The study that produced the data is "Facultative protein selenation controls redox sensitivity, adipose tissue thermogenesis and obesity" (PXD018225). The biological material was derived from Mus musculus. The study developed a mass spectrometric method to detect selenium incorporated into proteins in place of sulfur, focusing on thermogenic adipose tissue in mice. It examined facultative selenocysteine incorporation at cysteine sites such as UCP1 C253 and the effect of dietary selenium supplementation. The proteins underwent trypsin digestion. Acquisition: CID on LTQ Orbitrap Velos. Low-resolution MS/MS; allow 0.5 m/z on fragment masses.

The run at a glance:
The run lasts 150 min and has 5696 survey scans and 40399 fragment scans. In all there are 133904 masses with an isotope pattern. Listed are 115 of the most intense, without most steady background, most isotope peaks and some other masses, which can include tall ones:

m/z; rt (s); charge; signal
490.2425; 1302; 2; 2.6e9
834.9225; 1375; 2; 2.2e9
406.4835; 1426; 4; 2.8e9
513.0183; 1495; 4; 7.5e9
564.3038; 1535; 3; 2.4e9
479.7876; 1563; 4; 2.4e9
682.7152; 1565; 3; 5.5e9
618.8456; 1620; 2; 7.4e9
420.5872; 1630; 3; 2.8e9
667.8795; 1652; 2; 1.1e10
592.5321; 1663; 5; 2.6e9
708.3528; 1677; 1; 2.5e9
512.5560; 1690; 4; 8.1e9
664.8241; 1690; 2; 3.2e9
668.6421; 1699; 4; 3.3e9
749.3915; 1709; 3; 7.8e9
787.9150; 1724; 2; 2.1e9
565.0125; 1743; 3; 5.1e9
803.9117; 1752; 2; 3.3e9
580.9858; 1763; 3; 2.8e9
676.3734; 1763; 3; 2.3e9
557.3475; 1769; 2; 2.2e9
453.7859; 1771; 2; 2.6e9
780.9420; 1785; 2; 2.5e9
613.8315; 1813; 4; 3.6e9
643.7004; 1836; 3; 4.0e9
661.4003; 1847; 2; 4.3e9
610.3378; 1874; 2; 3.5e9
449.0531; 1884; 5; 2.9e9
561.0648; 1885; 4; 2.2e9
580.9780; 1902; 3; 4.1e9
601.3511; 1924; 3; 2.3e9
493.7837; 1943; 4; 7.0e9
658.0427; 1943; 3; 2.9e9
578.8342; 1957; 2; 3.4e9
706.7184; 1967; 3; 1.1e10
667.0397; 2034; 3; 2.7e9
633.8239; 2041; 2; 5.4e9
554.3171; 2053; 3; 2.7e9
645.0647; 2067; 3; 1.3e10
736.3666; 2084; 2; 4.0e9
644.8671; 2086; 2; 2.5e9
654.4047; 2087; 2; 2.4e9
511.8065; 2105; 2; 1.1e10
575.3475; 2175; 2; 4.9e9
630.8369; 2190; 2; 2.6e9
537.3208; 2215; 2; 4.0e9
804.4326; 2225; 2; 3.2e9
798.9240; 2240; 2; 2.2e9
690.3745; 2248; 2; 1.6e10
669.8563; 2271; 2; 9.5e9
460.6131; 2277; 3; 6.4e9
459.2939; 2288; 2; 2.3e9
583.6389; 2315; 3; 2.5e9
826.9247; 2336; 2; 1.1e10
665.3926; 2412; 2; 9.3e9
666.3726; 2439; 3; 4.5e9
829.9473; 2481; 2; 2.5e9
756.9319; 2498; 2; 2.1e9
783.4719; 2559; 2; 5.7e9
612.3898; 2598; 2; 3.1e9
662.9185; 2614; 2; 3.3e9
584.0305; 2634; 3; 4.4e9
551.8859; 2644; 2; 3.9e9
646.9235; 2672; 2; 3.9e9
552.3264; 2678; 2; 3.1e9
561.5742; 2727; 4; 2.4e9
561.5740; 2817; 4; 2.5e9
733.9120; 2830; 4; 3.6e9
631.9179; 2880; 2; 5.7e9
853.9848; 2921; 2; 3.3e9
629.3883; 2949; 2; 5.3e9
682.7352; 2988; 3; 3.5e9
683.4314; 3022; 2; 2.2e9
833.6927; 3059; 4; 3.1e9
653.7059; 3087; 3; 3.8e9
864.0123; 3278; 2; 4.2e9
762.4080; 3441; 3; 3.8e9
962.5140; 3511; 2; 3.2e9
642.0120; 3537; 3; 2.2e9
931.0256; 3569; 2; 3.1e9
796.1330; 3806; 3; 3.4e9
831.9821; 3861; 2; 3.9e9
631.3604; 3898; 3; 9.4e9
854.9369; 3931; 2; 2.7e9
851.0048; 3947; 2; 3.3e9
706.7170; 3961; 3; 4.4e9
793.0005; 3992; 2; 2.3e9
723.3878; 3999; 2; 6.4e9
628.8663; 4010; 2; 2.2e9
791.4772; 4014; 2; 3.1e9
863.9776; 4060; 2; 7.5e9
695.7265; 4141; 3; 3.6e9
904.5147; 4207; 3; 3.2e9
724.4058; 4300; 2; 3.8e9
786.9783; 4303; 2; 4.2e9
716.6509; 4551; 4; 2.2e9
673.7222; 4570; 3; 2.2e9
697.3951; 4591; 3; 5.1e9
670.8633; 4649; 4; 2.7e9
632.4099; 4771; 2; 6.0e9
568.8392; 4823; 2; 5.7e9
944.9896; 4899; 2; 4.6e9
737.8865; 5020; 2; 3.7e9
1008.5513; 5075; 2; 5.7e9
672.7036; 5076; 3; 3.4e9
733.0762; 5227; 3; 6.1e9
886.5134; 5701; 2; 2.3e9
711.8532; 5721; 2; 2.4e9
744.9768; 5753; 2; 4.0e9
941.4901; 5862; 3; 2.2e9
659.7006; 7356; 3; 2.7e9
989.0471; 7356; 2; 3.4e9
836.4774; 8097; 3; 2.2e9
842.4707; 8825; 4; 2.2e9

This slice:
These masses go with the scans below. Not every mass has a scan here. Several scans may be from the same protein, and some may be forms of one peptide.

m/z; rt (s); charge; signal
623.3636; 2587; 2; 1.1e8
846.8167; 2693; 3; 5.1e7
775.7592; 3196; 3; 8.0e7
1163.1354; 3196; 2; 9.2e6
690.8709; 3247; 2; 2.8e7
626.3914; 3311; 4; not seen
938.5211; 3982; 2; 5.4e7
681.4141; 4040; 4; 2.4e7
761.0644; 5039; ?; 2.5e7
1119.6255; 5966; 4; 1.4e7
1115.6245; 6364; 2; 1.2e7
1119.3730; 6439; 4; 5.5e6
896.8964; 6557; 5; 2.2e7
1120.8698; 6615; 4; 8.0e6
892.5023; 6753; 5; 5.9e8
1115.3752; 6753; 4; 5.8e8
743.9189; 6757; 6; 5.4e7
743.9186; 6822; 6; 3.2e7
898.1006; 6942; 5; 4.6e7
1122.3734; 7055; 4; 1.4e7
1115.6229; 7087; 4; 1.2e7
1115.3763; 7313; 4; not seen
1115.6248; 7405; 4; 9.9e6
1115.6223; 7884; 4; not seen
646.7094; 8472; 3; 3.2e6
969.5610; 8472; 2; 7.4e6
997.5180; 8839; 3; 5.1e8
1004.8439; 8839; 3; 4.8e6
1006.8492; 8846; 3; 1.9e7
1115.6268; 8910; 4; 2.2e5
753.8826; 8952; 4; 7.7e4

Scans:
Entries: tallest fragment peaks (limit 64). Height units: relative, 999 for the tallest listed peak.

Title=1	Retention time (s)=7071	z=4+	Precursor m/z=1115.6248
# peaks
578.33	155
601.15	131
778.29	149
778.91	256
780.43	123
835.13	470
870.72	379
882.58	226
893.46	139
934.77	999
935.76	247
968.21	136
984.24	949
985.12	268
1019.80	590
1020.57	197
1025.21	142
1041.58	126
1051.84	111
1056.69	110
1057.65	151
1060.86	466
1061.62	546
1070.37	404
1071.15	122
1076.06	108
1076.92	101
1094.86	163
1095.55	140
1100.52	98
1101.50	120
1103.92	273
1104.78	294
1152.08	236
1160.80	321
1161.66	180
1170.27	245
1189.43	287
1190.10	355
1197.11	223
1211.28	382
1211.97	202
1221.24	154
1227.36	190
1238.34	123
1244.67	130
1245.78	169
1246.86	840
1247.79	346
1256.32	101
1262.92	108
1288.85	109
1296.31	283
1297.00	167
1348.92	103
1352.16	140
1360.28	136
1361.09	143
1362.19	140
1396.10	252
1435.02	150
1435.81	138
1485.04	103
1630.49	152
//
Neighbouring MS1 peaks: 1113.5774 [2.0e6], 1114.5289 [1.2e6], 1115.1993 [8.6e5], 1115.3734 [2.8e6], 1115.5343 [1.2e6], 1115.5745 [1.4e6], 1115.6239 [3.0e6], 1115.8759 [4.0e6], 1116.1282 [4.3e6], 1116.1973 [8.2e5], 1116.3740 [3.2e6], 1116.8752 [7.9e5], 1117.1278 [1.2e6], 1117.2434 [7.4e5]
First choice: (+229.16)-QSK(+229.16)PVTTPEEIAQVATISANGDK(+229.16)DIGNIISDAMK(+229.16) with an M+1 precursor
Confidence: fair
Alternative assignments: n/a
Protein: 60 kDa heat shock protein, mitochondrial (Hspd1, P63038), if the peptide is right
Fragment assignments: y3 at 578.33, b7^2+ at 601.15, y5 at 780.43, b11^2+ at 835.13, b12^2+ at 870.72, y6 at 893.46, b13^2+ at 934.77, y14^2+ at 968.21, b14^2+ at 984.24, b15^2+ at 1019.80, y15^2+ at 1025.21, y16^2+ at 1060.86, b16^2+ at 1070.37, y18^2+ at 1160.80, b18^2+ at 1170.27, y19^2+ at 1211.28, b29^3+ at 1227.36, y20^2+ at 1246.86, b30^3+ at 1256.32, b20^2+ at 1262.92, y21^2+ at 1296.31, b22^2+ at 1348.92, y22^2+ at 1360.28, y23^2+ at 1396.10

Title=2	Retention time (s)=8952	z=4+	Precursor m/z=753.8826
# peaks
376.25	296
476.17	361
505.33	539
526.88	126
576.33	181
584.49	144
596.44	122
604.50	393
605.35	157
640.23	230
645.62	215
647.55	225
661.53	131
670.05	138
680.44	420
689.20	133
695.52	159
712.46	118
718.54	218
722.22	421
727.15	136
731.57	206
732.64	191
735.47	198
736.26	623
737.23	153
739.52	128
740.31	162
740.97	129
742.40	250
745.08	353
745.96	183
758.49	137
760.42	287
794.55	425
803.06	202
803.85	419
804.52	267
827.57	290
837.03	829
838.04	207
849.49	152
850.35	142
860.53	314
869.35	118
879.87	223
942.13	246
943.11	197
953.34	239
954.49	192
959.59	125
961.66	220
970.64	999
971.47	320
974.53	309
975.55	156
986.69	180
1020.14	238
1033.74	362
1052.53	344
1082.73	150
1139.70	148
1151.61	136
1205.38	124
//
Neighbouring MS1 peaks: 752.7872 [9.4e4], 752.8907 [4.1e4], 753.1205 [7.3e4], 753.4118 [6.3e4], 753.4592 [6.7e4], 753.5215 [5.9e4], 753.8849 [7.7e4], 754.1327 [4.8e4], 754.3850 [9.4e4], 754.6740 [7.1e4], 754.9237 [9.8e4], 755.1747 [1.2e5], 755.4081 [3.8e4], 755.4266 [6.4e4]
First choice: (+229.16)-ILQSSSEVGYDAMLGDFVNMVEK(+229.16) with a sodium ion in place of a proton (+21.982 Da); the site is not settled
Confidence: good
Alternative assignments: n/a
Protein: 60 kDa heat shock protein, mitochondrial (Hspd1, P63038)
Fragment assignments: y1 at 376.25, y2 at 505.33, b3 at 584.49, y3 at 604.50, y3 13C at 605.35, b12-18^2+ at 731.57, y4 at 735.47, b12^2+ or b5-18 at 740.31, b5 at 758.49, y12^2+ at 803.06, b6-18 at 827.57, y5 at 849.49, y13^2+ at 860.53, y14^2+ at 942.13, b16^2+ at 959.59, y15^2+ at 970.64, b7 at 974.53, b7 13C at 975.55, y16^2+ at 1020.14, b18^2+ at 1082.73, b19^2+ at 1139.70, b20^2+ at 1205.38

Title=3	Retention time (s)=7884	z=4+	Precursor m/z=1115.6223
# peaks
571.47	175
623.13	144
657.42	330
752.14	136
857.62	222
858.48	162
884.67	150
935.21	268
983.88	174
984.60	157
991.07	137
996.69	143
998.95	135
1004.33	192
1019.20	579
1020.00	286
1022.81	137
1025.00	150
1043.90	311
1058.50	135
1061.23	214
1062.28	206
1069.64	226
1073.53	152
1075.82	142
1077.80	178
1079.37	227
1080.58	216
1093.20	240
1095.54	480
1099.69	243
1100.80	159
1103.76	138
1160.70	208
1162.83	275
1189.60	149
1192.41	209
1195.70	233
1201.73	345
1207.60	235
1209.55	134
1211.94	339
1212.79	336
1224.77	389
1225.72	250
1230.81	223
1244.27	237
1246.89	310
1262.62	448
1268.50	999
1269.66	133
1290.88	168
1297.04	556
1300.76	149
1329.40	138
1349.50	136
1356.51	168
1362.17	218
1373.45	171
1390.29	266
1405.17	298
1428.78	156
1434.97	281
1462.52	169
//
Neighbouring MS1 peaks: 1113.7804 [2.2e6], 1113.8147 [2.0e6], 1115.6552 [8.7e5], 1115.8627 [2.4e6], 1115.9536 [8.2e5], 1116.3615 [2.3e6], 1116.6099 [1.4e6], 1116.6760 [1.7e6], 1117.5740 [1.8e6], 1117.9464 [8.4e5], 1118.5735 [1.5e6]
First choice: unknown

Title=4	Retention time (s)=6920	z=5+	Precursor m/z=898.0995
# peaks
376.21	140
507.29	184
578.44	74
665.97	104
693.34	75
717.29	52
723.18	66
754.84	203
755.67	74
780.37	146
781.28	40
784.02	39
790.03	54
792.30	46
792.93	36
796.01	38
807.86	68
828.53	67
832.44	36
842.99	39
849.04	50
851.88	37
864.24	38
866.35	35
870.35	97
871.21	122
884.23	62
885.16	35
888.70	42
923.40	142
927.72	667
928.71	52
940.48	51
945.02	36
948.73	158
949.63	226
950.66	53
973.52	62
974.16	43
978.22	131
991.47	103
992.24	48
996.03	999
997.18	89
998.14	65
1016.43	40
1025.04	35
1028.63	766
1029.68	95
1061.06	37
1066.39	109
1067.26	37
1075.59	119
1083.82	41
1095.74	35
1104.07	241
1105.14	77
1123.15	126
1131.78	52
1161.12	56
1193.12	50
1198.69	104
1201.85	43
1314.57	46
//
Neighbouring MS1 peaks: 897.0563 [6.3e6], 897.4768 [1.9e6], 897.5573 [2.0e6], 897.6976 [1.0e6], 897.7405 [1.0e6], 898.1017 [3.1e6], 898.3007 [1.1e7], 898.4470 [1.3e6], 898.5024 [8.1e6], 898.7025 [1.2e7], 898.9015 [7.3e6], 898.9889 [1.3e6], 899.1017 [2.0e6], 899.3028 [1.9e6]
First choice: (+229.16)-QS(+27.99)K(+229.16)PVTTPEEIAQVATISANGDK(+229.16)DIGNIISDAMK(+229.16)
Confidence: tentative
Alternative assignments: (+229.16)-QSK(+229.16)PVT(+27.99)TPEEIAQVATISANGDK(+229.16)DIGNIISDAMK(+229.16) - speculative; (+229.16)-QSK(+229.16)PVTT(+27.99)PEEIAQVATISANGDK(+229.16)DIGNIISDAMK(+229.16) - speculative
The peaks do not settle the modification site.
Protein: 60 kDa heat shock protein, mitochondrial (Hspd1, P63038)
Fragment assignments (top candidate): y1 at 376.21, y2 at 507.29, y3 at 578.44, y4 at 693.34, y5 at 780.37, y5 13C at 781.28, b11^2+ at 849.04, b4 at 927.72, b4 13C at 928.71, b13^2+ at 948.73, b24^3+ at 1066.39, y17^2+ at 1104.07, b26^3+ at 1123.15, b28^3+ at 1198.69

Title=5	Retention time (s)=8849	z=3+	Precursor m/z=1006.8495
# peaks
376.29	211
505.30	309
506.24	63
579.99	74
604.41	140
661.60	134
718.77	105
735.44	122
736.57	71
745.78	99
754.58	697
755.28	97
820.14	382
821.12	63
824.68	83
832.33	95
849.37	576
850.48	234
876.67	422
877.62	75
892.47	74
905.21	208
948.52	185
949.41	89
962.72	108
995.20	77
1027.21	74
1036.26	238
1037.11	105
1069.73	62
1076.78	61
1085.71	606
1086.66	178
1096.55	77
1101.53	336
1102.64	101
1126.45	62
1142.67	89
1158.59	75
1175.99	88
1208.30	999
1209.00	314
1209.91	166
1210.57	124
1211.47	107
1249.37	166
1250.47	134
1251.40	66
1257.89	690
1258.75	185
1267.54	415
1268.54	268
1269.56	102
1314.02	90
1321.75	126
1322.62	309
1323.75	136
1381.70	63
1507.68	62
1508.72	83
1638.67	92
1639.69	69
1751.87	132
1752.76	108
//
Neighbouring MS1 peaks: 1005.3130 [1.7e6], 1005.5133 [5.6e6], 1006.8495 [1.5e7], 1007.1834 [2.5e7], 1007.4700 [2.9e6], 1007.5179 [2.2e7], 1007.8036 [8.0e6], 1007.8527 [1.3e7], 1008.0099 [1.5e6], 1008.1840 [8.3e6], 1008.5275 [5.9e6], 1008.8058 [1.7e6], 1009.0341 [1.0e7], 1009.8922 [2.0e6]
First choice: (+229.16)-ILQS(+27.99)SSEVGYDAMLGDFVNMVEK(+229.16)
Confidence: speculative
Alternative assignments: (+229.16)-ILQSS(+27.99)SEVGYDAMLGDFVNMVEK(+229.16) - speculative; (+229.16)-ILQSSS(+27.99)EVGYDAMLGDFVNMVEK(+229.16) - speculative
The peaks do not settle the modification site.
Protein: 60 kDa heat shock protein, mitochondrial (Hspd1, P63038)
Fragment assignments (top candidate): y1 at 376.29, y2 at 505.30, y2 13C at 506.24, b9^2+ at 579.99, y3 at 604.41, b11^2+ at 718.77, y4 at 735.44, y4 13C at 736.57, b12^2+ at 754.58, b13^2+ at 820.14, y5 or y13^2+ at 849.37, b14^2+ at 876.67, b15^2+ at 905.21, y6 at 948.52, y6 13C at 949.41, b16^2+ at 962.72, b17-18^2+ at 1027.21, b17^2+ at 1036.26, b18-18^2+ at 1076.78, b18^2+ at 1085.71, b8 at 1101.53, b8 13C at 1102.64, b19^2+ at 1142.67, b9 at 1158.59, b20^2+ at 1208.30, y20-18^2+ at 1209.00, y8 at 1210.57, y8 13C at 1211.47, b21^2+ at 1257.89, y9 at 1267.54, y9 13C at 1268.54, b10 at 1321.75, b22^2+ at 1322.62, b12 at 1507.68, b13 at 1638.67, b13 13C at 1639.69, b14 at 1751.87, b14 13C at 1752.76

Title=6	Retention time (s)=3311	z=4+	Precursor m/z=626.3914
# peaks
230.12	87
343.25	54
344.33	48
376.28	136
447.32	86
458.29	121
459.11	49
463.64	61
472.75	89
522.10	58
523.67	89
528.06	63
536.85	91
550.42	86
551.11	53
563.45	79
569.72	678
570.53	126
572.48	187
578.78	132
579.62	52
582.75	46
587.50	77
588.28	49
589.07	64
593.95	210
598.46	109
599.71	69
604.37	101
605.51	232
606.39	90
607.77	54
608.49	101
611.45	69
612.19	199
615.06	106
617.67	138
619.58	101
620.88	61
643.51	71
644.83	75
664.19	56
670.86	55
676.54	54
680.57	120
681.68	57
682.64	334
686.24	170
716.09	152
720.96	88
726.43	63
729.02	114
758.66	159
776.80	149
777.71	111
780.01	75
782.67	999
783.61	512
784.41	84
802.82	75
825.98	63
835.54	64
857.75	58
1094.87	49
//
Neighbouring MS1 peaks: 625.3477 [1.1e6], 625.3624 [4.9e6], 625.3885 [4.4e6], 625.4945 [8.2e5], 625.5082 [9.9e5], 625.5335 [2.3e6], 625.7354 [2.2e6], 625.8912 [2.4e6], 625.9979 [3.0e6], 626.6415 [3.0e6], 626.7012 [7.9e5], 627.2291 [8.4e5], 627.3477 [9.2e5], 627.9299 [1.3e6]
First choice: (+229.16)-LDK(+229.16)EQAALEK(+229.16)LEAK(+229.16)
Confidence: firm
Alternative assignments: n/a
Protein: Coiled-coil domain-containing protein 93 (Ccdc93, Q7TQK5)
Fragment assignments: b1 at 343.25, y1 at 376.28, y2 at 447.32, b2 at 458.29, b2 13C at 459.11, b4^2+ at 472.75, b5^2+ at 536.85, b6^2+ at 572.48, b10^3+ at 605.51, b7^2+ at 607.77, y7^2+ at 644.83, y8^2+ at 680.57, y12^3+ at 682.64, b12^3+ at 686.24, y9^2+ at 716.09, b9^2+ at 729.02, y10^2+ at 780.01

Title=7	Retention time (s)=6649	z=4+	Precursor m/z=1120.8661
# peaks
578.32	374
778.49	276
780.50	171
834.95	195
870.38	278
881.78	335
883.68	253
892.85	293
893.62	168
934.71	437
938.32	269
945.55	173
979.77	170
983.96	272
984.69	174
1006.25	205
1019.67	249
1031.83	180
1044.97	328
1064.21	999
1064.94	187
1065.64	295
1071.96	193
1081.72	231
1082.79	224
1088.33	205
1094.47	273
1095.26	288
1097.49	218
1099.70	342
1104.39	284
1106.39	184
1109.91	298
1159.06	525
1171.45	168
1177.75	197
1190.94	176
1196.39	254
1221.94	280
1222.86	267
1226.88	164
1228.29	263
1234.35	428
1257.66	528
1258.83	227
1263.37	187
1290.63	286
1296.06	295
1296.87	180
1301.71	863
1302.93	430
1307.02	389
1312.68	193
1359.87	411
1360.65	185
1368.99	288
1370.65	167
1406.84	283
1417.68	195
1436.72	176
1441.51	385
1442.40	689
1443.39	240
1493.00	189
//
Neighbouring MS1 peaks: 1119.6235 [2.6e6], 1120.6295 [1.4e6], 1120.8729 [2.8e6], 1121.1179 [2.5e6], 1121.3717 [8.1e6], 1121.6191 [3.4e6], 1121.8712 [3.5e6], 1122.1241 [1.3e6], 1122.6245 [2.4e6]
First choice: (+229.16)-QSK(+229.16)PVTTPEEIAQVATISANGDK(+229.16)DIGNIISDAMK(+229.16) with a sodium ion in place of a proton (+21.982 Da) (unlocalised)
Confidence: good
Alternative assignments: n/a
Protein: 60 kDa heat shock protein, mitochondrial (Hspd1, P63038)
Fragment assignments: y3 at 578.32, b10^2+ at 778.49, y5 at 780.50, b11^2+ at 834.95, b12^2+ at 870.38, b13^2+ at 934.71, y23^3+ at 938.32, b14^2+ at 983.96, b15^2+ at 1019.67, b24^3+ at 1064.21, b6-18 at 1081.72, y27^3+ at 1094.47, b6 at 1099.70, b27^3+ at 1159.06, y9 at 1177.75, b29^3+ at 1234.35, y20^2+ at 1257.66, y10 at 1290.63, b31^3+ at 1301.71, y21^2+ at 1307.02, b22^2+ at 1359.87, y23^2+ at 1406.84

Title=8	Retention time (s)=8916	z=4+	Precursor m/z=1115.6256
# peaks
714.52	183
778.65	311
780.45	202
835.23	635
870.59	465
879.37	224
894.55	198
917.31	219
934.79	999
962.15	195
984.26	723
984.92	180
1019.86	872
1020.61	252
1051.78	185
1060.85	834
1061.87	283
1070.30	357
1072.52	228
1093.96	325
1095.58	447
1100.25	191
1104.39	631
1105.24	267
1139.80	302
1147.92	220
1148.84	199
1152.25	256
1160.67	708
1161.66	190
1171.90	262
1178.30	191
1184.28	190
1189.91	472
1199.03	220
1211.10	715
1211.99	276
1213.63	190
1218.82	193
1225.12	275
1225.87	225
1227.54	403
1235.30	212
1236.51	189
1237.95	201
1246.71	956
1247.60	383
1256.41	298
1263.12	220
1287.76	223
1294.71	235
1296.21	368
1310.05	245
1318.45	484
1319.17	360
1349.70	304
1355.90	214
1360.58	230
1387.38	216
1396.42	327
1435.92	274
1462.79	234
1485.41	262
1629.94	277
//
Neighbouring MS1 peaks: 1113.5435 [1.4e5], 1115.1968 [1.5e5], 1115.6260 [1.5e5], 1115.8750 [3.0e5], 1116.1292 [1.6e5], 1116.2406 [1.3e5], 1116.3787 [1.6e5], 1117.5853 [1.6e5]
First choice: (+229.16)-QSK(+229.16)PVTTPEEIAQVATISANGDK(+229.16)DIGNIISDAMK(+229.16) with an M+1 precursor
Confidence: good
Alternative assignments: n/a
Protein: 60 kDa heat shock protein, mitochondrial (Hspd1, P63038)
Fragment assignments: b10^2+ at 778.65, y5 at 780.45, b11^2+ at 835.23, b12^2+ at 870.59, b13^2+ at 934.79, b14^2+ at 984.26, b15^2+ at 1019.86, y16^2+ at 1060.85, b16^2+ at 1070.30, y17^2+ at 1104.39, y18^2+ at 1160.67, y19^2+ at 1211.10, y20^2+ at 1246.71, b20^2+ at 1263.12, b31^3+ at 1294.71, y21^2+ at 1296.21, b32^3+ at 1318.45, y22^2+ at 1360.58, y27^2+ at 1629.94

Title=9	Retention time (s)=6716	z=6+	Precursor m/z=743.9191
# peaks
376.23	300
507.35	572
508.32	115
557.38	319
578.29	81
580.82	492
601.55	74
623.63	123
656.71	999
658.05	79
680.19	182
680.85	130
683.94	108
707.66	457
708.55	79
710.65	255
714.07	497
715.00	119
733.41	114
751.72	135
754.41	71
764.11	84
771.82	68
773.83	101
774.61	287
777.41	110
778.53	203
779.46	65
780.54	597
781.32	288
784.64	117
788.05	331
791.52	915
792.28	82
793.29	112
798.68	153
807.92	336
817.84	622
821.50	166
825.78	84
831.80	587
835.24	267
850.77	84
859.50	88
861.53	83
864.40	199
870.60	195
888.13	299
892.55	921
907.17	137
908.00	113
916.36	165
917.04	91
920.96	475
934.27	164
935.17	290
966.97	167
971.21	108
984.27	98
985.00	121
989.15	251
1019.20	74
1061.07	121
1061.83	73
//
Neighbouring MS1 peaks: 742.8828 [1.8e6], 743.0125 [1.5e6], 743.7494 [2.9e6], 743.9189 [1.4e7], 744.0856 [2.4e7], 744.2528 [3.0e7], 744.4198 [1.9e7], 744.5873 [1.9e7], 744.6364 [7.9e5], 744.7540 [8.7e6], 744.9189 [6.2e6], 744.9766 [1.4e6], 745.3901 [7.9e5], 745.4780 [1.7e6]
Against scan 7, the neutral mass is about 21.96 Da lighter. Shared peaks include scan 7's b10^2+, b11^2+, b12^2+, b14^2+, y3 and y5.
First choice: (+229.16)-QSK(+229.16)PVTTPEEIAQVATISANGDK(+229.16)DIGNIISDAMK(+229.16)
Confidence: good
Alternative assignments: n/a
Protein: 60 kDa heat shock protein, mitochondrial (Hspd1, P63038)
Fragment assignments: y1 at 376.23, y2 at 507.35, y2 13C at 508.32, y3 at 578.29, b9^2+ at 714.07, b10^2+ at 778.53, y5 at 780.54, y19^3+ at 807.92, y20^3+ at 831.80, b11^2+ at 835.24, b12^2+ at 870.60, b14^2+ at 984.27

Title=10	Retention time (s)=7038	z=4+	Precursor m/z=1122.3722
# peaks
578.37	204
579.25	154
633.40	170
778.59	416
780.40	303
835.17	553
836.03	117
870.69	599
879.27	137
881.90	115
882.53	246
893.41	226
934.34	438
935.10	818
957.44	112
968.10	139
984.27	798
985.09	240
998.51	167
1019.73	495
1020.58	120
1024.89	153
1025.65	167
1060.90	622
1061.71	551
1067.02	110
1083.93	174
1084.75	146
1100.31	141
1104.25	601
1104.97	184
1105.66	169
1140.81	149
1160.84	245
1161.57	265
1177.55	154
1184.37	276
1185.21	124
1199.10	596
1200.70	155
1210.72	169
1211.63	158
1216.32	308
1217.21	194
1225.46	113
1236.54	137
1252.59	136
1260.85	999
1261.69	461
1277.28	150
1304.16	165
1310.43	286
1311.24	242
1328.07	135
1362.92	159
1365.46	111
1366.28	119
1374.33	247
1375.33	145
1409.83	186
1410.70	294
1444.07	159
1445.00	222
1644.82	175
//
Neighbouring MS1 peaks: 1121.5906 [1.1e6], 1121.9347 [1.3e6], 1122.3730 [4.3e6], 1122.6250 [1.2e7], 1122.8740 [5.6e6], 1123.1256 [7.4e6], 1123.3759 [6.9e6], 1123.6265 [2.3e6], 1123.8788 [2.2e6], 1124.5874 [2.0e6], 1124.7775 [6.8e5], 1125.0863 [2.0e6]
Against scan 9, this peptide measures about 27.99 Da heavier. Shared peaks include that scan's b10^2+, b11^2+, b12^2+, b14^2+, y3 and y5.
First choice: (+229.16)-QSK(+229.16)PVTTPEEIAQVAT(+27.99)ISANGDK(+229.16)DIGNIISDAMK(+229.16)
Confidence: fair
Alternative assignments: (+229.16)-QSK(+229.16)PVTTPEEIAQVATIS(+27.99)ANGDK(+229.16)DIGNIISDAMK(+229.16) - speculative
The peaks do not settle the modification site.
Protein: 60 kDa heat shock protein, mitochondrial (Hspd1, P63038)
Fragment assignments (top candidate): y3 at 578.37, b10^2+ at 778.59, y5 at 780.40, b11^2+ at 835.17, b12^2+ at 870.69, y6 at 893.41, b13^2+ or y23-18^3+ at 934.34, y14^2+ at 968.10, b14^2+ at 984.27, b5 at 998.51, b15^2+ at 1019.73, y17^2+ at 1104.25, b17^2+ at 1140.81, y18^2+ at 1160.84, y9 at 1177.55, b18^2+ at 1184.37, b28^3+ at 1199.10, b7 at 1200.70, b19-18^2+ at 1210.72, y19^2+ at 1225.46, b29^3+ at 1236.54, y20^2+ at 1260.85, y21^2+ at 1310.43, b22^2+ at 1362.92, y22^2+ at 1374.33, y23^2+ or b9-17 at 1409.83

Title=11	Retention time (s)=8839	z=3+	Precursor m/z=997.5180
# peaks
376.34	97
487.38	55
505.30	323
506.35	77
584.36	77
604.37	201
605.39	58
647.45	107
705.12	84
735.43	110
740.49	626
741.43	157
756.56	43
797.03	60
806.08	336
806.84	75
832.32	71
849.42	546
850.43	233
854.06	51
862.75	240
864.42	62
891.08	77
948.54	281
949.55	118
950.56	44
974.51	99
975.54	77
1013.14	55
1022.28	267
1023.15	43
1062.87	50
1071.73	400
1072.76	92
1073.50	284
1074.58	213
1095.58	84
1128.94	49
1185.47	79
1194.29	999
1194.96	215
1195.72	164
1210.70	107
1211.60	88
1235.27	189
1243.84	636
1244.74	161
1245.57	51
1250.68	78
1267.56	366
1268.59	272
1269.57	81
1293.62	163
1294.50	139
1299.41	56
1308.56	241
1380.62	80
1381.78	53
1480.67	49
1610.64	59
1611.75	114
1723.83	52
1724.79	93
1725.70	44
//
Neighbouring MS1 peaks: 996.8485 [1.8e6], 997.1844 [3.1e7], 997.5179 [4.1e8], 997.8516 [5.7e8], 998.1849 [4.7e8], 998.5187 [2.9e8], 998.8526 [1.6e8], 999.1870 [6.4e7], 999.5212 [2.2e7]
Compared with scan 2, this peptide measures about 21.97 Da lighter. Shared peaks include scan 2's b3, b7, y1, y2, y3, y4 and y5. Moved by the same mass, divided by the ion's charge: that scan's b18^2+ to 1071.73, b20^2+ to 1194.29.
First choice: (+229.16)-ILQSSSEVGYDAMLGDFVNMVEK(+229.16)
Confidence: firm
Alternative assignments: n/a
Protein: 60 kDa heat shock protein, mitochondrial (Hspd1, P63038)
Fragment assignments: y1 at 376.34, y2-18 at 487.38, y2 at 505.30, y2 13C at 506.35, b3 at 584.36, y3 at 604.37, y3 13C at 605.39, b10^2+ at 647.45, b11^2+ at 705.12, y4 at 735.43, b12^2+ at 740.49, y11^2+ at 756.56, b13-18^2+ at 797.03, b13^2+ at 806.08, y5-17 at 832.32, y5 at 849.42, y5 13C at 850.43, b14^2+ at 862.75, b15^2+ at 891.08, y6 at 948.54, y6 13C at 949.55, b7 at 974.51, b7 13C at 975.54, b17-18^2+ at 1013.14, b17^2+ at 1022.28, b18^2+ at 1071.73, y17^2+ or b8 at 1073.50, y7 at 1095.58, b20^2+ at 1194.29, y20-18^2+ at 1194.96, y8 at 1210.70, y8 13C at 1211.60, b21^2+ at 1243.84, y9-17 at 1250.68, y9 at 1267.56, y9 13C at 1268.59, b10 at 1293.62, b10 13C at 1294.50, b22^2+ at 1308.56, y10 at 1380.62, y10 13C at 1381.78, b13 at 1610.64, b14 at 1723.83

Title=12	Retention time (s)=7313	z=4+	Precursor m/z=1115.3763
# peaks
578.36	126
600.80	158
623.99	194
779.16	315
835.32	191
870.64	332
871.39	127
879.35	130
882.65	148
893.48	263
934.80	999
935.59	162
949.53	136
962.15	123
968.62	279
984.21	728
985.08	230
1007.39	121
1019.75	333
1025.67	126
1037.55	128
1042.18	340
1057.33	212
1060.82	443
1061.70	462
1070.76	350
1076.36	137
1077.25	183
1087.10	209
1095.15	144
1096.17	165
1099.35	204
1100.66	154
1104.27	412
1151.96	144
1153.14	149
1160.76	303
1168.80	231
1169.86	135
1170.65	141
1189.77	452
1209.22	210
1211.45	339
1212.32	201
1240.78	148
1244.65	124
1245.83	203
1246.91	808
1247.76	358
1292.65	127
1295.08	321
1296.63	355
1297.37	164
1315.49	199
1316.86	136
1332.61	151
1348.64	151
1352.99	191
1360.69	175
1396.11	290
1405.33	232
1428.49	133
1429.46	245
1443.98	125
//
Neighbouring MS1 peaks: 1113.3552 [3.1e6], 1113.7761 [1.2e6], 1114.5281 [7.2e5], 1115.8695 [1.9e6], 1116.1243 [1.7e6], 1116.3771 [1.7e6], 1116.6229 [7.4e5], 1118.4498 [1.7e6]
Same neutral mass as scan 9, at another charge, but 10 min later. Recurring here: scan 9's b11^2+, b12^2+, b14^2+ and y3.
First choice: (+229.16)-QSK(+229.16)PVTTPEEIAQVATISANGDK(+229.16)DIGNIISDAMK(+229.16)
Confidence: firm
Alternative assignments: n/a
Protein: 60 kDa heat shock protein, mitochondrial (Hspd1, P63038)
Fragment assignments: y3 at 578.36, b7^2+ at 600.80, b11^2+ at 835.32, b12^2+ at 870.64, y6 at 893.48, b13^2+ at 934.80, b14^2+ at 984.21, b15^2+ at 1019.75, y16^2+ at 1060.82, y27^3+ at 1087.10, y17^2+ at 1104.27, y18^2+ at 1160.76, b18^2+ at 1170.65, b28^3+ at 1189.77, y19^2+ at 1211.45, y20^2+ at 1246.91, y21^2+ at 1296.63, b22^2+ at 1348.64, y22^2+ at 1360.69, y23^2+ at 1396.11

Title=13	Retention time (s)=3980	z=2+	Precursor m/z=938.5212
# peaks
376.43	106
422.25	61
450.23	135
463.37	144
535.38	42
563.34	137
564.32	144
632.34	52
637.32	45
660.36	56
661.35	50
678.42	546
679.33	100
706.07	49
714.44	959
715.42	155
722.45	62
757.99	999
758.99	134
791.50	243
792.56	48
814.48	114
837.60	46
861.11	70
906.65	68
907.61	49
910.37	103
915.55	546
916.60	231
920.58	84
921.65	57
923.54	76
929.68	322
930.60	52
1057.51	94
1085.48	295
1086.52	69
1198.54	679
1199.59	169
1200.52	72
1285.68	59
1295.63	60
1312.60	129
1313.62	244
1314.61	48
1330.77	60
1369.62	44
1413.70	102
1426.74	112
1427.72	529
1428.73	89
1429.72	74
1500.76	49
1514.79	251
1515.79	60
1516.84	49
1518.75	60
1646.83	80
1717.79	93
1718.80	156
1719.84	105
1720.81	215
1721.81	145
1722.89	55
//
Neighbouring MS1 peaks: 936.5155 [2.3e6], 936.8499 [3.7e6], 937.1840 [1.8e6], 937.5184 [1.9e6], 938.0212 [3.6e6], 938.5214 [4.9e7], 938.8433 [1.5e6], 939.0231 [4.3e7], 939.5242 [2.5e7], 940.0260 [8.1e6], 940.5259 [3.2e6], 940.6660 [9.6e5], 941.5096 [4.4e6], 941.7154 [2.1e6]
First choice: (+229.16)-GYIS(+27.99)PYFINTSK(+229.16)
Confidence: tentative
Alternative assignments: n/a
Protein: 60 kDa heat shock protein, mitochondrial (Hspd1, P63038), if the peptide is right
Fragment assignments: y1 at 376.43, a2 at 422.25, b2 at 450.23, y2 at 463.37, a3 at 535.38, b3 at 563.34, y3 at 564.32, y4 or b4 at 678.42, y5 at 791.50, y5 13C at 792.56, y6-18 or b6-18 at 920.58, precursor-18^2+ at 929.68, a7 at 1057.51, b7 at 1085.48, b7 13C at 1086.52, y8 at 1198.54, y8 13C at 1199.59, b9 at 1312.60, y9 at 1313.62, y9 13C at 1314.61, b10 at 1413.70, y10 at 1426.74, b11 at 1500.76

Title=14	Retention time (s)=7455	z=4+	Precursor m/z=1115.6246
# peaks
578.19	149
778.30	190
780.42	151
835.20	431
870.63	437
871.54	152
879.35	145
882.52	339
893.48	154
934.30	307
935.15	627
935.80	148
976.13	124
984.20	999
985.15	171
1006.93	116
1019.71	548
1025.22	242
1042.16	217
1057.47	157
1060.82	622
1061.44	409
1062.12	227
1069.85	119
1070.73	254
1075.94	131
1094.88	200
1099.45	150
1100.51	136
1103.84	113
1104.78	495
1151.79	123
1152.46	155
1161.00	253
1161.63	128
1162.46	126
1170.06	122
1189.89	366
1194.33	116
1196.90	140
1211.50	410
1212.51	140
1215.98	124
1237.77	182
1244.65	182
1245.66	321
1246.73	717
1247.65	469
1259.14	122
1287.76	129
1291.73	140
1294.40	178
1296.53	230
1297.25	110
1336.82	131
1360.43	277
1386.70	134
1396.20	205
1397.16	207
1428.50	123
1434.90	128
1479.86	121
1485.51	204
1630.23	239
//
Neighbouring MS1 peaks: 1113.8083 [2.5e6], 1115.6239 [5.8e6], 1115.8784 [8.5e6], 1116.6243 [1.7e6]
Compared with scan 12, this peptide measures about 0.99 Da heavier. Recurring here: that scan's b12^2+, b14^2+, b15^2+, b28^3+, y3, y6, y19^2+ and y23^2+.
First choice: (+229.16)-QSK(+229.16)PVTTPEEIAQVATISANGDK(+229.16)DIGN(+0.98)IISDAMK(+229.16)
Confidence: tentative
Alternative assignments: (+229.16)-QSK(+229.16)PVTTPEEIAQVATISANGDK(+229.16)DIGNIISDAMK(+229.16) with an M+1 precursor - speculative; (+229.16)-QSK(+229.16)PVTTPEEIAQVATISAN(+0.98)GDK(+229.16)DIGNIISDAMK(+229.16) - speculative
Protein: 60 kDa heat shock protein, mitochondrial (Hspd1, P63038)
Fragment assignments (top candidate): y3 at 578.19, y5 at 780.42, b11^2+ at 835.20, b12^2+ at 870.63, y12^2+ or b4-17 at 882.52, y6 at 893.48, b14^2+ at 984.20, b15^2+ at 1019.71, b25^3+ at 1094.88, y17^2+ at 1104.78, y18^2+ or b18-18^2+ at 1161.00, b18^2+ at 1170.06, b28^3+ at 1189.89, b19-18^2+ at 1196.90, y19^2+ at 1211.50, y10 at 1291.73, y23^2+ at 1396.20, y27^2+ at 1630.23

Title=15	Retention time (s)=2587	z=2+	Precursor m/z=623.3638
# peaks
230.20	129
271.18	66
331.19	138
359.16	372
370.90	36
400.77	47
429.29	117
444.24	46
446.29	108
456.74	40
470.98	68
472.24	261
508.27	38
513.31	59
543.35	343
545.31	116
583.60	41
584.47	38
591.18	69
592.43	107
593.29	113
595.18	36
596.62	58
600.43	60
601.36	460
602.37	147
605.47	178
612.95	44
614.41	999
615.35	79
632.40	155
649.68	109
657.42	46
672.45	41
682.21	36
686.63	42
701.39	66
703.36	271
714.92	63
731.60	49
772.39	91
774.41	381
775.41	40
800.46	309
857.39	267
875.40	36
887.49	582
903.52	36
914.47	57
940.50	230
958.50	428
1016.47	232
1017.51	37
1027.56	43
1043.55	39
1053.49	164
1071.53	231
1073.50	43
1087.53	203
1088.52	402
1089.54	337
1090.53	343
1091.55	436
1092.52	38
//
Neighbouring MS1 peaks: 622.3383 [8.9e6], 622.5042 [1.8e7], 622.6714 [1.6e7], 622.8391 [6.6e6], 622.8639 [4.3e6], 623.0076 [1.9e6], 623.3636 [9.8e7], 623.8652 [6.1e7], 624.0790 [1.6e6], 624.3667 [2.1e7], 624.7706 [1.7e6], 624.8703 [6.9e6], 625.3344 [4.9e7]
First choice: (+229.16)-ELAAWGTLR
Confidence: firm
Alternative assignments: n/a
Protein: Antigen peptide transporter 1 (Tap1, P21958)
Fragment assignments: y2-17 at 271.18, a1 at 331.19, b1 at 359.16, y4-17 at 429.29, y4 at 446.29, b2 at 472.24, b3 at 543.35, y5 at 632.40, y6 at 703.36, a5 at 772.39, y7 at 774.41, y7 13C at 775.41, b5 at 800.46, b6 at 857.39, y8 at 887.49, b7-18 at 940.50, b7 at 958.50, a8 at 1043.55, b8-18 at 1053.49, b8 at 1071.53

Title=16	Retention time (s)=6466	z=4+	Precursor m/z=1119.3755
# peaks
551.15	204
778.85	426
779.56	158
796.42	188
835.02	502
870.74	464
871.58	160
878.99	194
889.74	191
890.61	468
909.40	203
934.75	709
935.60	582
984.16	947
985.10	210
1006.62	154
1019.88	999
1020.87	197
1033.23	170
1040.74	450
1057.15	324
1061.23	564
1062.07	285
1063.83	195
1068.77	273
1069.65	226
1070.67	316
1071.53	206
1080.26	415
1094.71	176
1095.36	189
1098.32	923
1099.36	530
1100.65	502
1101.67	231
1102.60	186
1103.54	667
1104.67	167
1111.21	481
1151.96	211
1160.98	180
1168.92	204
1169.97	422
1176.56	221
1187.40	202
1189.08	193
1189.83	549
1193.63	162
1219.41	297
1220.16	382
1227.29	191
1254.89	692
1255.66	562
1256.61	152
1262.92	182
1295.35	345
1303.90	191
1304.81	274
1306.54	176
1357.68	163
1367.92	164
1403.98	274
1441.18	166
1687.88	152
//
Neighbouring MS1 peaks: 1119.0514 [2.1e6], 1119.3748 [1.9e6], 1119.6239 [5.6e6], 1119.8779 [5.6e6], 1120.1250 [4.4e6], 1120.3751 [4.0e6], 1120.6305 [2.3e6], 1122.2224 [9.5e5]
Against scan 12, the neutral mass is about 16.00 Da heavier. Shared peaks include that scan's b11^2+, b12^2+, b13^2+, b14^2+ and b15^2+. Moved by the same mass, divided by the ion's charge: scan 12's y6 to 909.40, y16^2+ to 1068.77, y18^2+ to 1168.92, y19^2+ to 1219.41, y20^2+ to 1254.89.
First choice: (+229.16)-QSK(+229.16)PVTTPEEIAQVATISANGDK(+229.16)DIGNIISDAM(+15.99)K(+229.16)
Confidence: firm
Alternative assignments: n/a
Protein: 60 kDa heat shock protein, mitochondrial (Hspd1, P63038)
Fragment assignments: y18^3+ or y5-17 at 779.56, y5 at 796.42, b11^2+ at 835.02, b12^2+ at 870.74, y6 at 909.40, b13^2+ at 934.75, b14^2+ at 984.16, b15^2+ at 1019.88, y15^2+ at 1033.23, b24^3+ at 1057.15, y16^2+ at 1068.77, b25^3+ at 1094.71, b27^3+ at 1151.96, y18^2+ at 1168.92, b18^2+ at 1169.97, y9-17 at 1176.56, y9 at 1193.63, y19^2+ at 1219.41, b29^3+ at 1227.29, y20^2+ at 1254.89, b20^2+ at 1262.92, y10 at 1306.54, y23^2+ at 1403.98

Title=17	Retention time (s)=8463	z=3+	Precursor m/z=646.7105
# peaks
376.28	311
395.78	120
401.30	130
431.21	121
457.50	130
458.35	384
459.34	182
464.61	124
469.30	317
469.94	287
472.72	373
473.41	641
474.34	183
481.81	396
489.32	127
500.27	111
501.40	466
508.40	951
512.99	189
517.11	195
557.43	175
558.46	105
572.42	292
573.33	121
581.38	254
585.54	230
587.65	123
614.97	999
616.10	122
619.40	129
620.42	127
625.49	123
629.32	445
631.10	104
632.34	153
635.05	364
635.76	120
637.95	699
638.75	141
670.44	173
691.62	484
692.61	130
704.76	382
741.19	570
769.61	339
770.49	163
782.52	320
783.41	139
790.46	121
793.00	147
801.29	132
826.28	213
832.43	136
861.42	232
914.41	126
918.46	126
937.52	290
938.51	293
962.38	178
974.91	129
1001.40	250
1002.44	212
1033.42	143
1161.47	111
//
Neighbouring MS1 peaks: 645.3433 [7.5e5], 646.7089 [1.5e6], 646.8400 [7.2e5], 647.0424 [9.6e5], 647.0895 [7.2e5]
First choice: (+229.16)-NAGTC(+125.05)LSPAVIVGLLR
Confidence: firm
Alternative assignments: n/a
Protein: D-3-phosphoglycerate dehydrogenase (Phgdh, Q61753)
Fragment assignments: y3 at 401.30, y4 at 458.35, y9^2+ at 469.30, y10^2+ at 512.99, y5 at 557.43, b9^2+ at 585.54, b10^2+ at 635.05, y6 at 670.44, b11^2+ at 691.62, b12^2+ at 741.19, y7 at 769.61, y7 13C at 770.49, b5 at 801.29, b14^2+ at 826.28, b6 at 914.41, y9 at 937.52, b7 at 1001.40

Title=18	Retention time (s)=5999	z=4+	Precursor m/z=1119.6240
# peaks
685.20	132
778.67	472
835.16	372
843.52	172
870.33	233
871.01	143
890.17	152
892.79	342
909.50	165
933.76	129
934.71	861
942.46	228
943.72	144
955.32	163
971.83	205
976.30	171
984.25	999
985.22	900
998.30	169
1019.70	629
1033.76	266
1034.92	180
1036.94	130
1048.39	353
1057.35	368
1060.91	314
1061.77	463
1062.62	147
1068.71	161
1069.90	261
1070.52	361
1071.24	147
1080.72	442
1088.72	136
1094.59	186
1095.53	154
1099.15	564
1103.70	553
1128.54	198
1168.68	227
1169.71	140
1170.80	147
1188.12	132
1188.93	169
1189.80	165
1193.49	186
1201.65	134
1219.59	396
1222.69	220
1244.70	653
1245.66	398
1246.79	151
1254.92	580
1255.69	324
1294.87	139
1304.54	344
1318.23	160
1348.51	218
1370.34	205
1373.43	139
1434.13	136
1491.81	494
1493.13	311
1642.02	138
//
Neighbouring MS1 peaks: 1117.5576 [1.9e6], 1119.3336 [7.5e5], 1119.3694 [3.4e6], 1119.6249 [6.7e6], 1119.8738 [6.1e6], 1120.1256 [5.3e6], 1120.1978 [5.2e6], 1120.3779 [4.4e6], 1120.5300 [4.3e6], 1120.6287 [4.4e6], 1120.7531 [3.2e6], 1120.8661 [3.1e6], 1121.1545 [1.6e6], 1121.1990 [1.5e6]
First choice: (+229.16)-QSK(+229.16)PVTTPEEIAQVATISANGDK(+229.16)DIGNIISDAM(+15.99)K(+229.16) with an M+1 precursor
Confidence: good
Alternative assignments: (+229.16)-QSK(+229.16)PVTTPEEIAQVATISAN(+0.98)GDK(+229.16)DIGNIISDAM(+15.99)K(+229.16) - speculative
Protein: 60 kDa heat shock protein, mitochondrial (Hspd1, P63038)
Fragment assignments (top candidate): b10^2+ at 778.67, b11^2+ at 835.16, y12^2+ at 890.17, y6 at 909.50, b13^2+ at 934.71, y14^2+ at 976.30, b14^2+ at 984.25, b15^2+ at 1019.70, y16^2+ at 1068.71, y18^2+ at 1168.68, y9 at 1193.49, y19^2+ at 1219.59, y20^2+ at 1254.92, y21^2+ at 1304.54, b32^3+ at 1318.23, y33^3+ at 1373.43

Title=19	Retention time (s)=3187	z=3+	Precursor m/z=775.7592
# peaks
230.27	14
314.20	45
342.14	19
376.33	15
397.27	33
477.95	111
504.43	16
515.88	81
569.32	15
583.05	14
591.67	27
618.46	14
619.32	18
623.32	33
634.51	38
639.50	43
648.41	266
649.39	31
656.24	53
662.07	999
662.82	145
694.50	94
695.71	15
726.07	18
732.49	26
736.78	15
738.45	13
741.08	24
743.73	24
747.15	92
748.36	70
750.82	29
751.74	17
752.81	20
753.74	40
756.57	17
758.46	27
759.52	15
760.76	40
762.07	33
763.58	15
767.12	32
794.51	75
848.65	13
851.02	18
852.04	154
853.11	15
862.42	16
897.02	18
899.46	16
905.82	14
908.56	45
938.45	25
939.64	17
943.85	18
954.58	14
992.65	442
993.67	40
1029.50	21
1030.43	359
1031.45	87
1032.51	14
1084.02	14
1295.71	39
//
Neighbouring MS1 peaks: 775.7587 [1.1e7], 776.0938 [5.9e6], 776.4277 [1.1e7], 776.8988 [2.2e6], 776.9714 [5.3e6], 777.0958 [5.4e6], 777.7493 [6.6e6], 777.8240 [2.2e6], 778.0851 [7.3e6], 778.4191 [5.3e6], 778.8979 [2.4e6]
First choice: C(+125.05)IPALDSLK(+229.16)PANEDQK(+229.16)
Confidence: firm
Alternative assignments: n/a
Protein: 60 kDa heat shock protein, mitochondrial (Hspd1, P63038)
Fragment assignments: a2 at 314.20, y7^2+ at 515.88, b5 at 623.32, b9-18^2+ at 639.50, b9^2+ at 648.41, y14^3+ at 662.07, y8^2+ at 694.50, b11^2+ at 732.49, y9^2+ at 750.82, y10^2+ at 794.51, y11^2+ at 852.04, y12^2+ at 908.56, b8 at 938.45, b8 13C at 939.64, y14^2+ at 992.65, y7 at 1030.43, y7 13C at 1031.45, b9 at 1295.71

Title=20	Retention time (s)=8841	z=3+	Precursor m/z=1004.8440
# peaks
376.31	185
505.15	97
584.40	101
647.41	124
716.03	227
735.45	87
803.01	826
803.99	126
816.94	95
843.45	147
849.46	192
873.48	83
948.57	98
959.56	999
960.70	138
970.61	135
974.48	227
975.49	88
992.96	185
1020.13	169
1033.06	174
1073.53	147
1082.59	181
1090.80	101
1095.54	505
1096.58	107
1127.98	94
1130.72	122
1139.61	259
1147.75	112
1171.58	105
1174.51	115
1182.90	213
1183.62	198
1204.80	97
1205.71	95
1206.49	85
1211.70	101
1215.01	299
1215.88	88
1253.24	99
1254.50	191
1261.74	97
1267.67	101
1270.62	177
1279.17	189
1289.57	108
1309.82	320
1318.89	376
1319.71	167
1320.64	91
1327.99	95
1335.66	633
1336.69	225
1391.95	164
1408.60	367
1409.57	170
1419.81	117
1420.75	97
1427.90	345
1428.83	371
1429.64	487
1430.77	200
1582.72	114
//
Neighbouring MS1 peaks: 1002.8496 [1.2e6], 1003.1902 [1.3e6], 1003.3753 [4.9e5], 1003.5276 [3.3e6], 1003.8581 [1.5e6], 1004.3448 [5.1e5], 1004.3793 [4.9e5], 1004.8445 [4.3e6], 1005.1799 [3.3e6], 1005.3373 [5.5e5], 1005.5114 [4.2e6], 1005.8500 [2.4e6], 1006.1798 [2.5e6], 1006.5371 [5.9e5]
Same neutral mass as scan 2, at another charge, but 2 min earlier. The peaks in common include scan 2's b19^2+, y1, y2, y4, y5, y12^2+, y15^2+ and y16^2+.
First choice: (+229.16)-ILQSSSEVGYDAMLGDFVNMVEK(+229.16) + a sodium ion in place of a proton (+21.982 Da) (site open)
Confidence: good
Alternative assignments: n/a
Protein: 60 kDa heat shock protein, mitochondrial (Hspd1, P63038)
Fragment assignments: y1 at 376.31, y2 at 505.15, b3 at 584.40, y4 at 735.45, y12^2+ at 803.01, y5 at 849.46, y6 at 948.57, b16^2+ at 959.56, y15^2+ at 970.61, b7 at 974.48, b7 13C at 975.49, y16^2+ at 1020.13, b17^2+ at 1033.06, b8 at 1073.53, b18^2+ at 1082.59, y7 at 1095.54, y7 13C at 1096.58, y18^2+ at 1127.98, b9 or b19-18^2+ at 1130.72, b19^2+ at 1139.61, y19^2+ at 1171.58, y20^2+ at 1215.01, b21^2+ at 1254.50, y21^2+ at 1279.17, y9 at 1289.57, b22^2+ at 1318.89, y22^2+ at 1335.66, b11 at 1408.60, b11 13C at 1409.57

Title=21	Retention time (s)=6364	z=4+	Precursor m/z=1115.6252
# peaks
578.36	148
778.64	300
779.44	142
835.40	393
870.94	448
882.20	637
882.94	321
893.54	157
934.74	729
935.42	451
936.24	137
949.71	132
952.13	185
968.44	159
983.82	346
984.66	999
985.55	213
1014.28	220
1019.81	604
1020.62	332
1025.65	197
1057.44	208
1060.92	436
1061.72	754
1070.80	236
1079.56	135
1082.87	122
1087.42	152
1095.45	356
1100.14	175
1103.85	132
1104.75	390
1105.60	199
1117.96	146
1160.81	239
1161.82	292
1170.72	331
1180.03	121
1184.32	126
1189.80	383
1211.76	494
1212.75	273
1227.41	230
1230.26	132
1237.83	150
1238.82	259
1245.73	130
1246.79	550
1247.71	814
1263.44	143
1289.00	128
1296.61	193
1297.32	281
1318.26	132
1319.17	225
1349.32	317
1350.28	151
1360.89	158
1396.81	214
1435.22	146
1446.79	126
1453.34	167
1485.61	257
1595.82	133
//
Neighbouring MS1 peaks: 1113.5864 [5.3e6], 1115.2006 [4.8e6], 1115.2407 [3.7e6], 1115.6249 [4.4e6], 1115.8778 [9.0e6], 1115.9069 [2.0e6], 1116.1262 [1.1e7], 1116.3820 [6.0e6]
First choice: (+229.16)-Q(+0.98)SK(+229.16)PVTTPEEIAQVATISANGDK(+229.16)DIGNIISDAMK(+229.16)
Confidence: speculative
Alternative assignments: (+229.16)-QSK(+229.16)PVTTPEEIAQVATISAN(+0.98)GDK(+229.16)DIGNIISDAMK(+229.16) - speculative; (+229.16)-QSK(+229.16)PVTTPEEIAQVATISANGDK(+229.16)DIGNIISDAMK(+229.16) with an M+1 precursor - speculative
Protein: 60 kDa heat shock protein, mitochondrial (Hspd1, P63038), if the peptide is right
Fragment assignments (top candidate): y3 at 578.36, b11^2+ at 835.40, b12^2+ at 870.94, y12^2+ at 882.20, y6 at 893.54, b13^2+ at 935.42, b14^2+ at 984.66, b24^3+ at 1057.44, b16^2+ at 1070.80, y18^2+ at 1160.81, b18-18^2+ at 1161.82, b18^2+ at 1170.72, b28^3+ at 1189.80, y20-18^2+ at 1237.83, y20^2+ at 1246.79, b20^2+ at 1263.44, y21^2+ at 1296.61, b22^2+ at 1349.32

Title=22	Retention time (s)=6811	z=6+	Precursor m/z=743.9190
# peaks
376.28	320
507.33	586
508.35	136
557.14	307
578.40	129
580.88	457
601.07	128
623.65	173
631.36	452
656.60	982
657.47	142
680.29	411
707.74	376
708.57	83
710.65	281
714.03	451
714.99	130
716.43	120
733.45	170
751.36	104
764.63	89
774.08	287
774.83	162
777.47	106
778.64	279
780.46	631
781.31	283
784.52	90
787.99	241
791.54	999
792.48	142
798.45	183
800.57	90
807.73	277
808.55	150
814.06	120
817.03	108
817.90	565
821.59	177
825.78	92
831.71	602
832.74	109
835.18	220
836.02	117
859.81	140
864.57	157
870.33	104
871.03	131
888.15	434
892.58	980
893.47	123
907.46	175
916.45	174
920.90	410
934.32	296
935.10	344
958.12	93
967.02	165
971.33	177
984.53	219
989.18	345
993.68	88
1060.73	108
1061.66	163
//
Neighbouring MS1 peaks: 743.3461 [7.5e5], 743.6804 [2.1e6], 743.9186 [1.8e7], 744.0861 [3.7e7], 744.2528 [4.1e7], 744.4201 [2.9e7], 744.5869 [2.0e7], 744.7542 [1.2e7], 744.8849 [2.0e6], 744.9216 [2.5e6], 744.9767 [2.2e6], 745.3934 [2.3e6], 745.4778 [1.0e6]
Same precursor as scan 9, but 2 min later. Shared peaks include scan 9's b9^2+, b10^2+, b11^2+, y1, y2, y3, y5 and y20^3+.
First choice: (+229.16)-QSK(+229.16)PVTTPEEIAQVATISANGDK(+229.16)DIGNIISDAMK(+229.16)
Confidence: good
Alternative assignments: n/a
Protein: 60 kDa heat shock protein, mitochondrial (Hspd1, P63038)
Fragment assignments: y1 at 376.28, y2 at 507.33, y2 13C at 508.35, y3 at 578.40, b7^2+ at 601.07, b9^2+ at 714.03, b10^2+ at 778.64, y5 at 780.46, y5 13C at 781.31, b3-18 at 784.52, y20^3+ at 831.71, b11^2+ at 835.18

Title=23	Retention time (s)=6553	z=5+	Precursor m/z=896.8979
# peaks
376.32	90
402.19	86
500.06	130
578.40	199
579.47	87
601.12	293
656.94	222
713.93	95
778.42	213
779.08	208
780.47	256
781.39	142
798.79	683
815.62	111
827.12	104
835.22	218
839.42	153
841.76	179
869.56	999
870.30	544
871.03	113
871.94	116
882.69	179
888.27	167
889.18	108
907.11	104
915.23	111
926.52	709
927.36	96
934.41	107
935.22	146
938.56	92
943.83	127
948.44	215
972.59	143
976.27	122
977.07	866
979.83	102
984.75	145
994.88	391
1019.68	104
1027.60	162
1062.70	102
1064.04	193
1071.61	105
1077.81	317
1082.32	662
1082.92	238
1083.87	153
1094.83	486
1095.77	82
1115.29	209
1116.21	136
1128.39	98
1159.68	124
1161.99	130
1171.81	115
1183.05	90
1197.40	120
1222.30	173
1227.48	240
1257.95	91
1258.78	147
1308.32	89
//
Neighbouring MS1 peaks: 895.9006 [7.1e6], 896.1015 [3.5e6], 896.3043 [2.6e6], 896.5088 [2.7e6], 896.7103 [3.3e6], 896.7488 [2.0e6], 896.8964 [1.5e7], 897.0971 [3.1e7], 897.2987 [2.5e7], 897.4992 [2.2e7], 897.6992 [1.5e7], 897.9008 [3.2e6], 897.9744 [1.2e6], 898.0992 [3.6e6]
The same neutral mass as scan 7, in a different charge state, but 2 min earlier. A modification may sit on another residue here, which would move the fragments between the two sites. The peaks in common include that scan's b10^2+, b11^2+, b12^2+, b15^2+, y3 and y20^2+.
First choice: (+229.16)-QSK(+229.16)PVTTPEEIAQVATISANGDK(+229.16)DIGNIISDAMK(+229.16), carrying a sodium ion in place of a proton (+21.982 Da) at an undetermined site
Confidence: good
Alternative assignments: n/a
Protein: 60 kDa heat shock protein, mitochondrial (Hspd1, P63038)
Fragment assignments: y1 at 376.32, b5^2+ at 500.06, y3 at 578.40, y3 13C at 579.47, b7^2+ at 601.12, y10^2+ at 656.94, b9^2+ at 713.93, b10^2+ at 778.42, b11^2+ at 835.22, b12^2+ at 870.30, b15^2+ at 1019.68, y16^2+ or a6 at 1071.61, b25^3+ at 1094.83, y17^2+ at 1115.29, y18^2+ at 1171.81, y19^2+ at 1222.30, y20^2+ at 1257.95

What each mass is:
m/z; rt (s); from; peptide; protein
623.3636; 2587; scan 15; (+229.16)-ELAAWGTLR; Tap1
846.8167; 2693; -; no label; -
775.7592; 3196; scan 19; C(+125.05)IPALDSLK(+229.16)PANEDQK(+229.16); Hspd1
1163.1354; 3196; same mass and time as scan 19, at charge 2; C(+125.05)IPALDSLK(+229.16)PANEDQK(+229.16); Hspd1
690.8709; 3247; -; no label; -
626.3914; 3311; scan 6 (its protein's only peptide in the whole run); (+229.16)-LDK(+229.16)EQAALEK(+229.16)LEAK(+229.16); Ccdc93 (rests on one peptide)
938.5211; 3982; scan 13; (+229.16)-GYIS(+27.99)PYFINTSK(+229.16) (uncertain); Hspd1, if the peptide is right
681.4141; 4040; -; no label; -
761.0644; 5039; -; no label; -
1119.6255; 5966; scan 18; (+229.16)-QSK(+229.16)PVTTPEEIAQVATISANGDK(+229.16)DIGNIISDAM(+15.99)K(+229.16) with an M+1 precursor (modification uncertain); Hspd1
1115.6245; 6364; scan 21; (+229.16)-Q(+0.98)SK(+229.16)PVTTPEEIAQVATISANGDK(+229.16)DIGNIISDAMK(+229.16) (only a guess); Hspd1, if the peptide is right
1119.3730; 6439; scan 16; (+229.16)-QSK(+229.16)PVTTPEEIAQVATISANGDK(+229.16)DIGNIISDAM(+15.99)K(+229.16); Hspd1
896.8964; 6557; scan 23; (+229.16)-QSK(+229.16)PVTTPEEIAQVATISANGDK(+229.16)DIGNIISDAMK(+229.16) + a sodium ion in place of a proton (+21.982 Da) (site open); Hspd1
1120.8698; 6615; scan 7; (+229.16)-QSK(+229.16)PVTTPEEIAQVATISANGDK(+229.16)DIGNIISDAMK(+229.16) and a sodium ion in place of a proton (+21.982 Da), position not fixed by the fragments; Hspd1
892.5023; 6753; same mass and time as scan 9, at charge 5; (+229.16)-QSK(+229.16)PVTTPEEIAQVATISANGDK(+229.16)DIGNIISDAMK(+229.16); Hspd1
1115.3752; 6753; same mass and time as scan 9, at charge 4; (+229.16)-QSK(+229.16)PVTTPEEIAQVATISANGDK(+229.16)DIGNIISDAMK(+229.16); Hspd1
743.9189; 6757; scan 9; (+229.16)-QSK(+229.16)PVTTPEEIAQVATISANGDK(+229.16)DIGNIISDAMK(+229.16); Hspd1
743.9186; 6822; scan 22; (+229.16)-QSK(+229.16)PVTTPEEIAQVATISANGDK(+229.16)DIGNIISDAMK(+229.16); Hspd1
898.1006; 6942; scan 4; (+229.16)-QS(+27.99)K(+229.16)PVTTPEEIAQVATISANGDK(+229.16)DIGNIISDAMK(+229.16) (site uncertain); Hspd1
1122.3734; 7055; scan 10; (+229.16)-QSK(+229.16)PVTTPEEIAQVAT(+27.99)ISANGDK(+229.16)DIGNIISDAMK(+229.16) (site uncertain); Hspd1
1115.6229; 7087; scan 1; (+229.16)-QSK(+229.16)PVTTPEEIAQVATISANGDK(+229.16)DIGNIISDAMK(+229.16) with an M+1 precursor (uncertain); Hspd1, if the peptide is right
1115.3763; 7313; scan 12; (+229.16)-QSK(+229.16)PVTTPEEIAQVATISANGDK(+229.16)DIGNIISDAMK(+229.16); Hspd1
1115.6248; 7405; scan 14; (+229.16)-QSK(+229.16)PVTTPEEIAQVATISANGDK(+229.16)DIGN(+0.98)IISDAMK(+229.16) (modification uncertain); Hspd1
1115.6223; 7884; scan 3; no label; -
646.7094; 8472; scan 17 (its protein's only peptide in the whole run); (+229.16)-NAGTC(+125.05)LSPAVIVGLLR; Phgdh (rests on one peptide)
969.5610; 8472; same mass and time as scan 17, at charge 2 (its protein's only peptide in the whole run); (+229.16)-NAGTC(+125.05)LSPAVIVGLLR; Phgdh (rests on one peptide)
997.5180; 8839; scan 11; (+229.16)-ILQSSSEVGYDAMLGDFVNMVEK(+229.16); Hspd1
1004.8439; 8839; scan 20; (+229.16)-ILQSSSEVGYDAMLGDFVNMVEK(+229.16) and a sodium ion in place of a proton (+21.982 Da), position not fixed by the fragments; Hspd1
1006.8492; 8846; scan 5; (+229.16)-ILQS(+27.99)SSEVGYDAMLGDFVNMVEK(+229.16) (site uncertain); Hspd1
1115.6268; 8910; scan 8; (+229.16)-QSK(+229.16)PVTTPEEIAQVATISANGDK(+229.16)DIGNIISDAMK(+229.16) with an M+1 precursor; Hspd1
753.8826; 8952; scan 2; (+229.16)-ILQSSSEVGYDAMLGDFVNMVEK(+229.16) with a sodium ion in place of a proton (+21.982 Da) (unlocalised); Hspd1

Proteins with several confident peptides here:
- Scans 2, 4, 5, 7, 8, 9, 10, 11, 12, 14, 16, 18, 19, 20, 22 and 23: 3 peptides of 60 kDa heat shock protein, mitochondrial (Hspd1, P63038). These scans cover residues 158-191, 447-462 and 494-516 of its 573 residues. Scans 1, 13 and 21 may belong here too.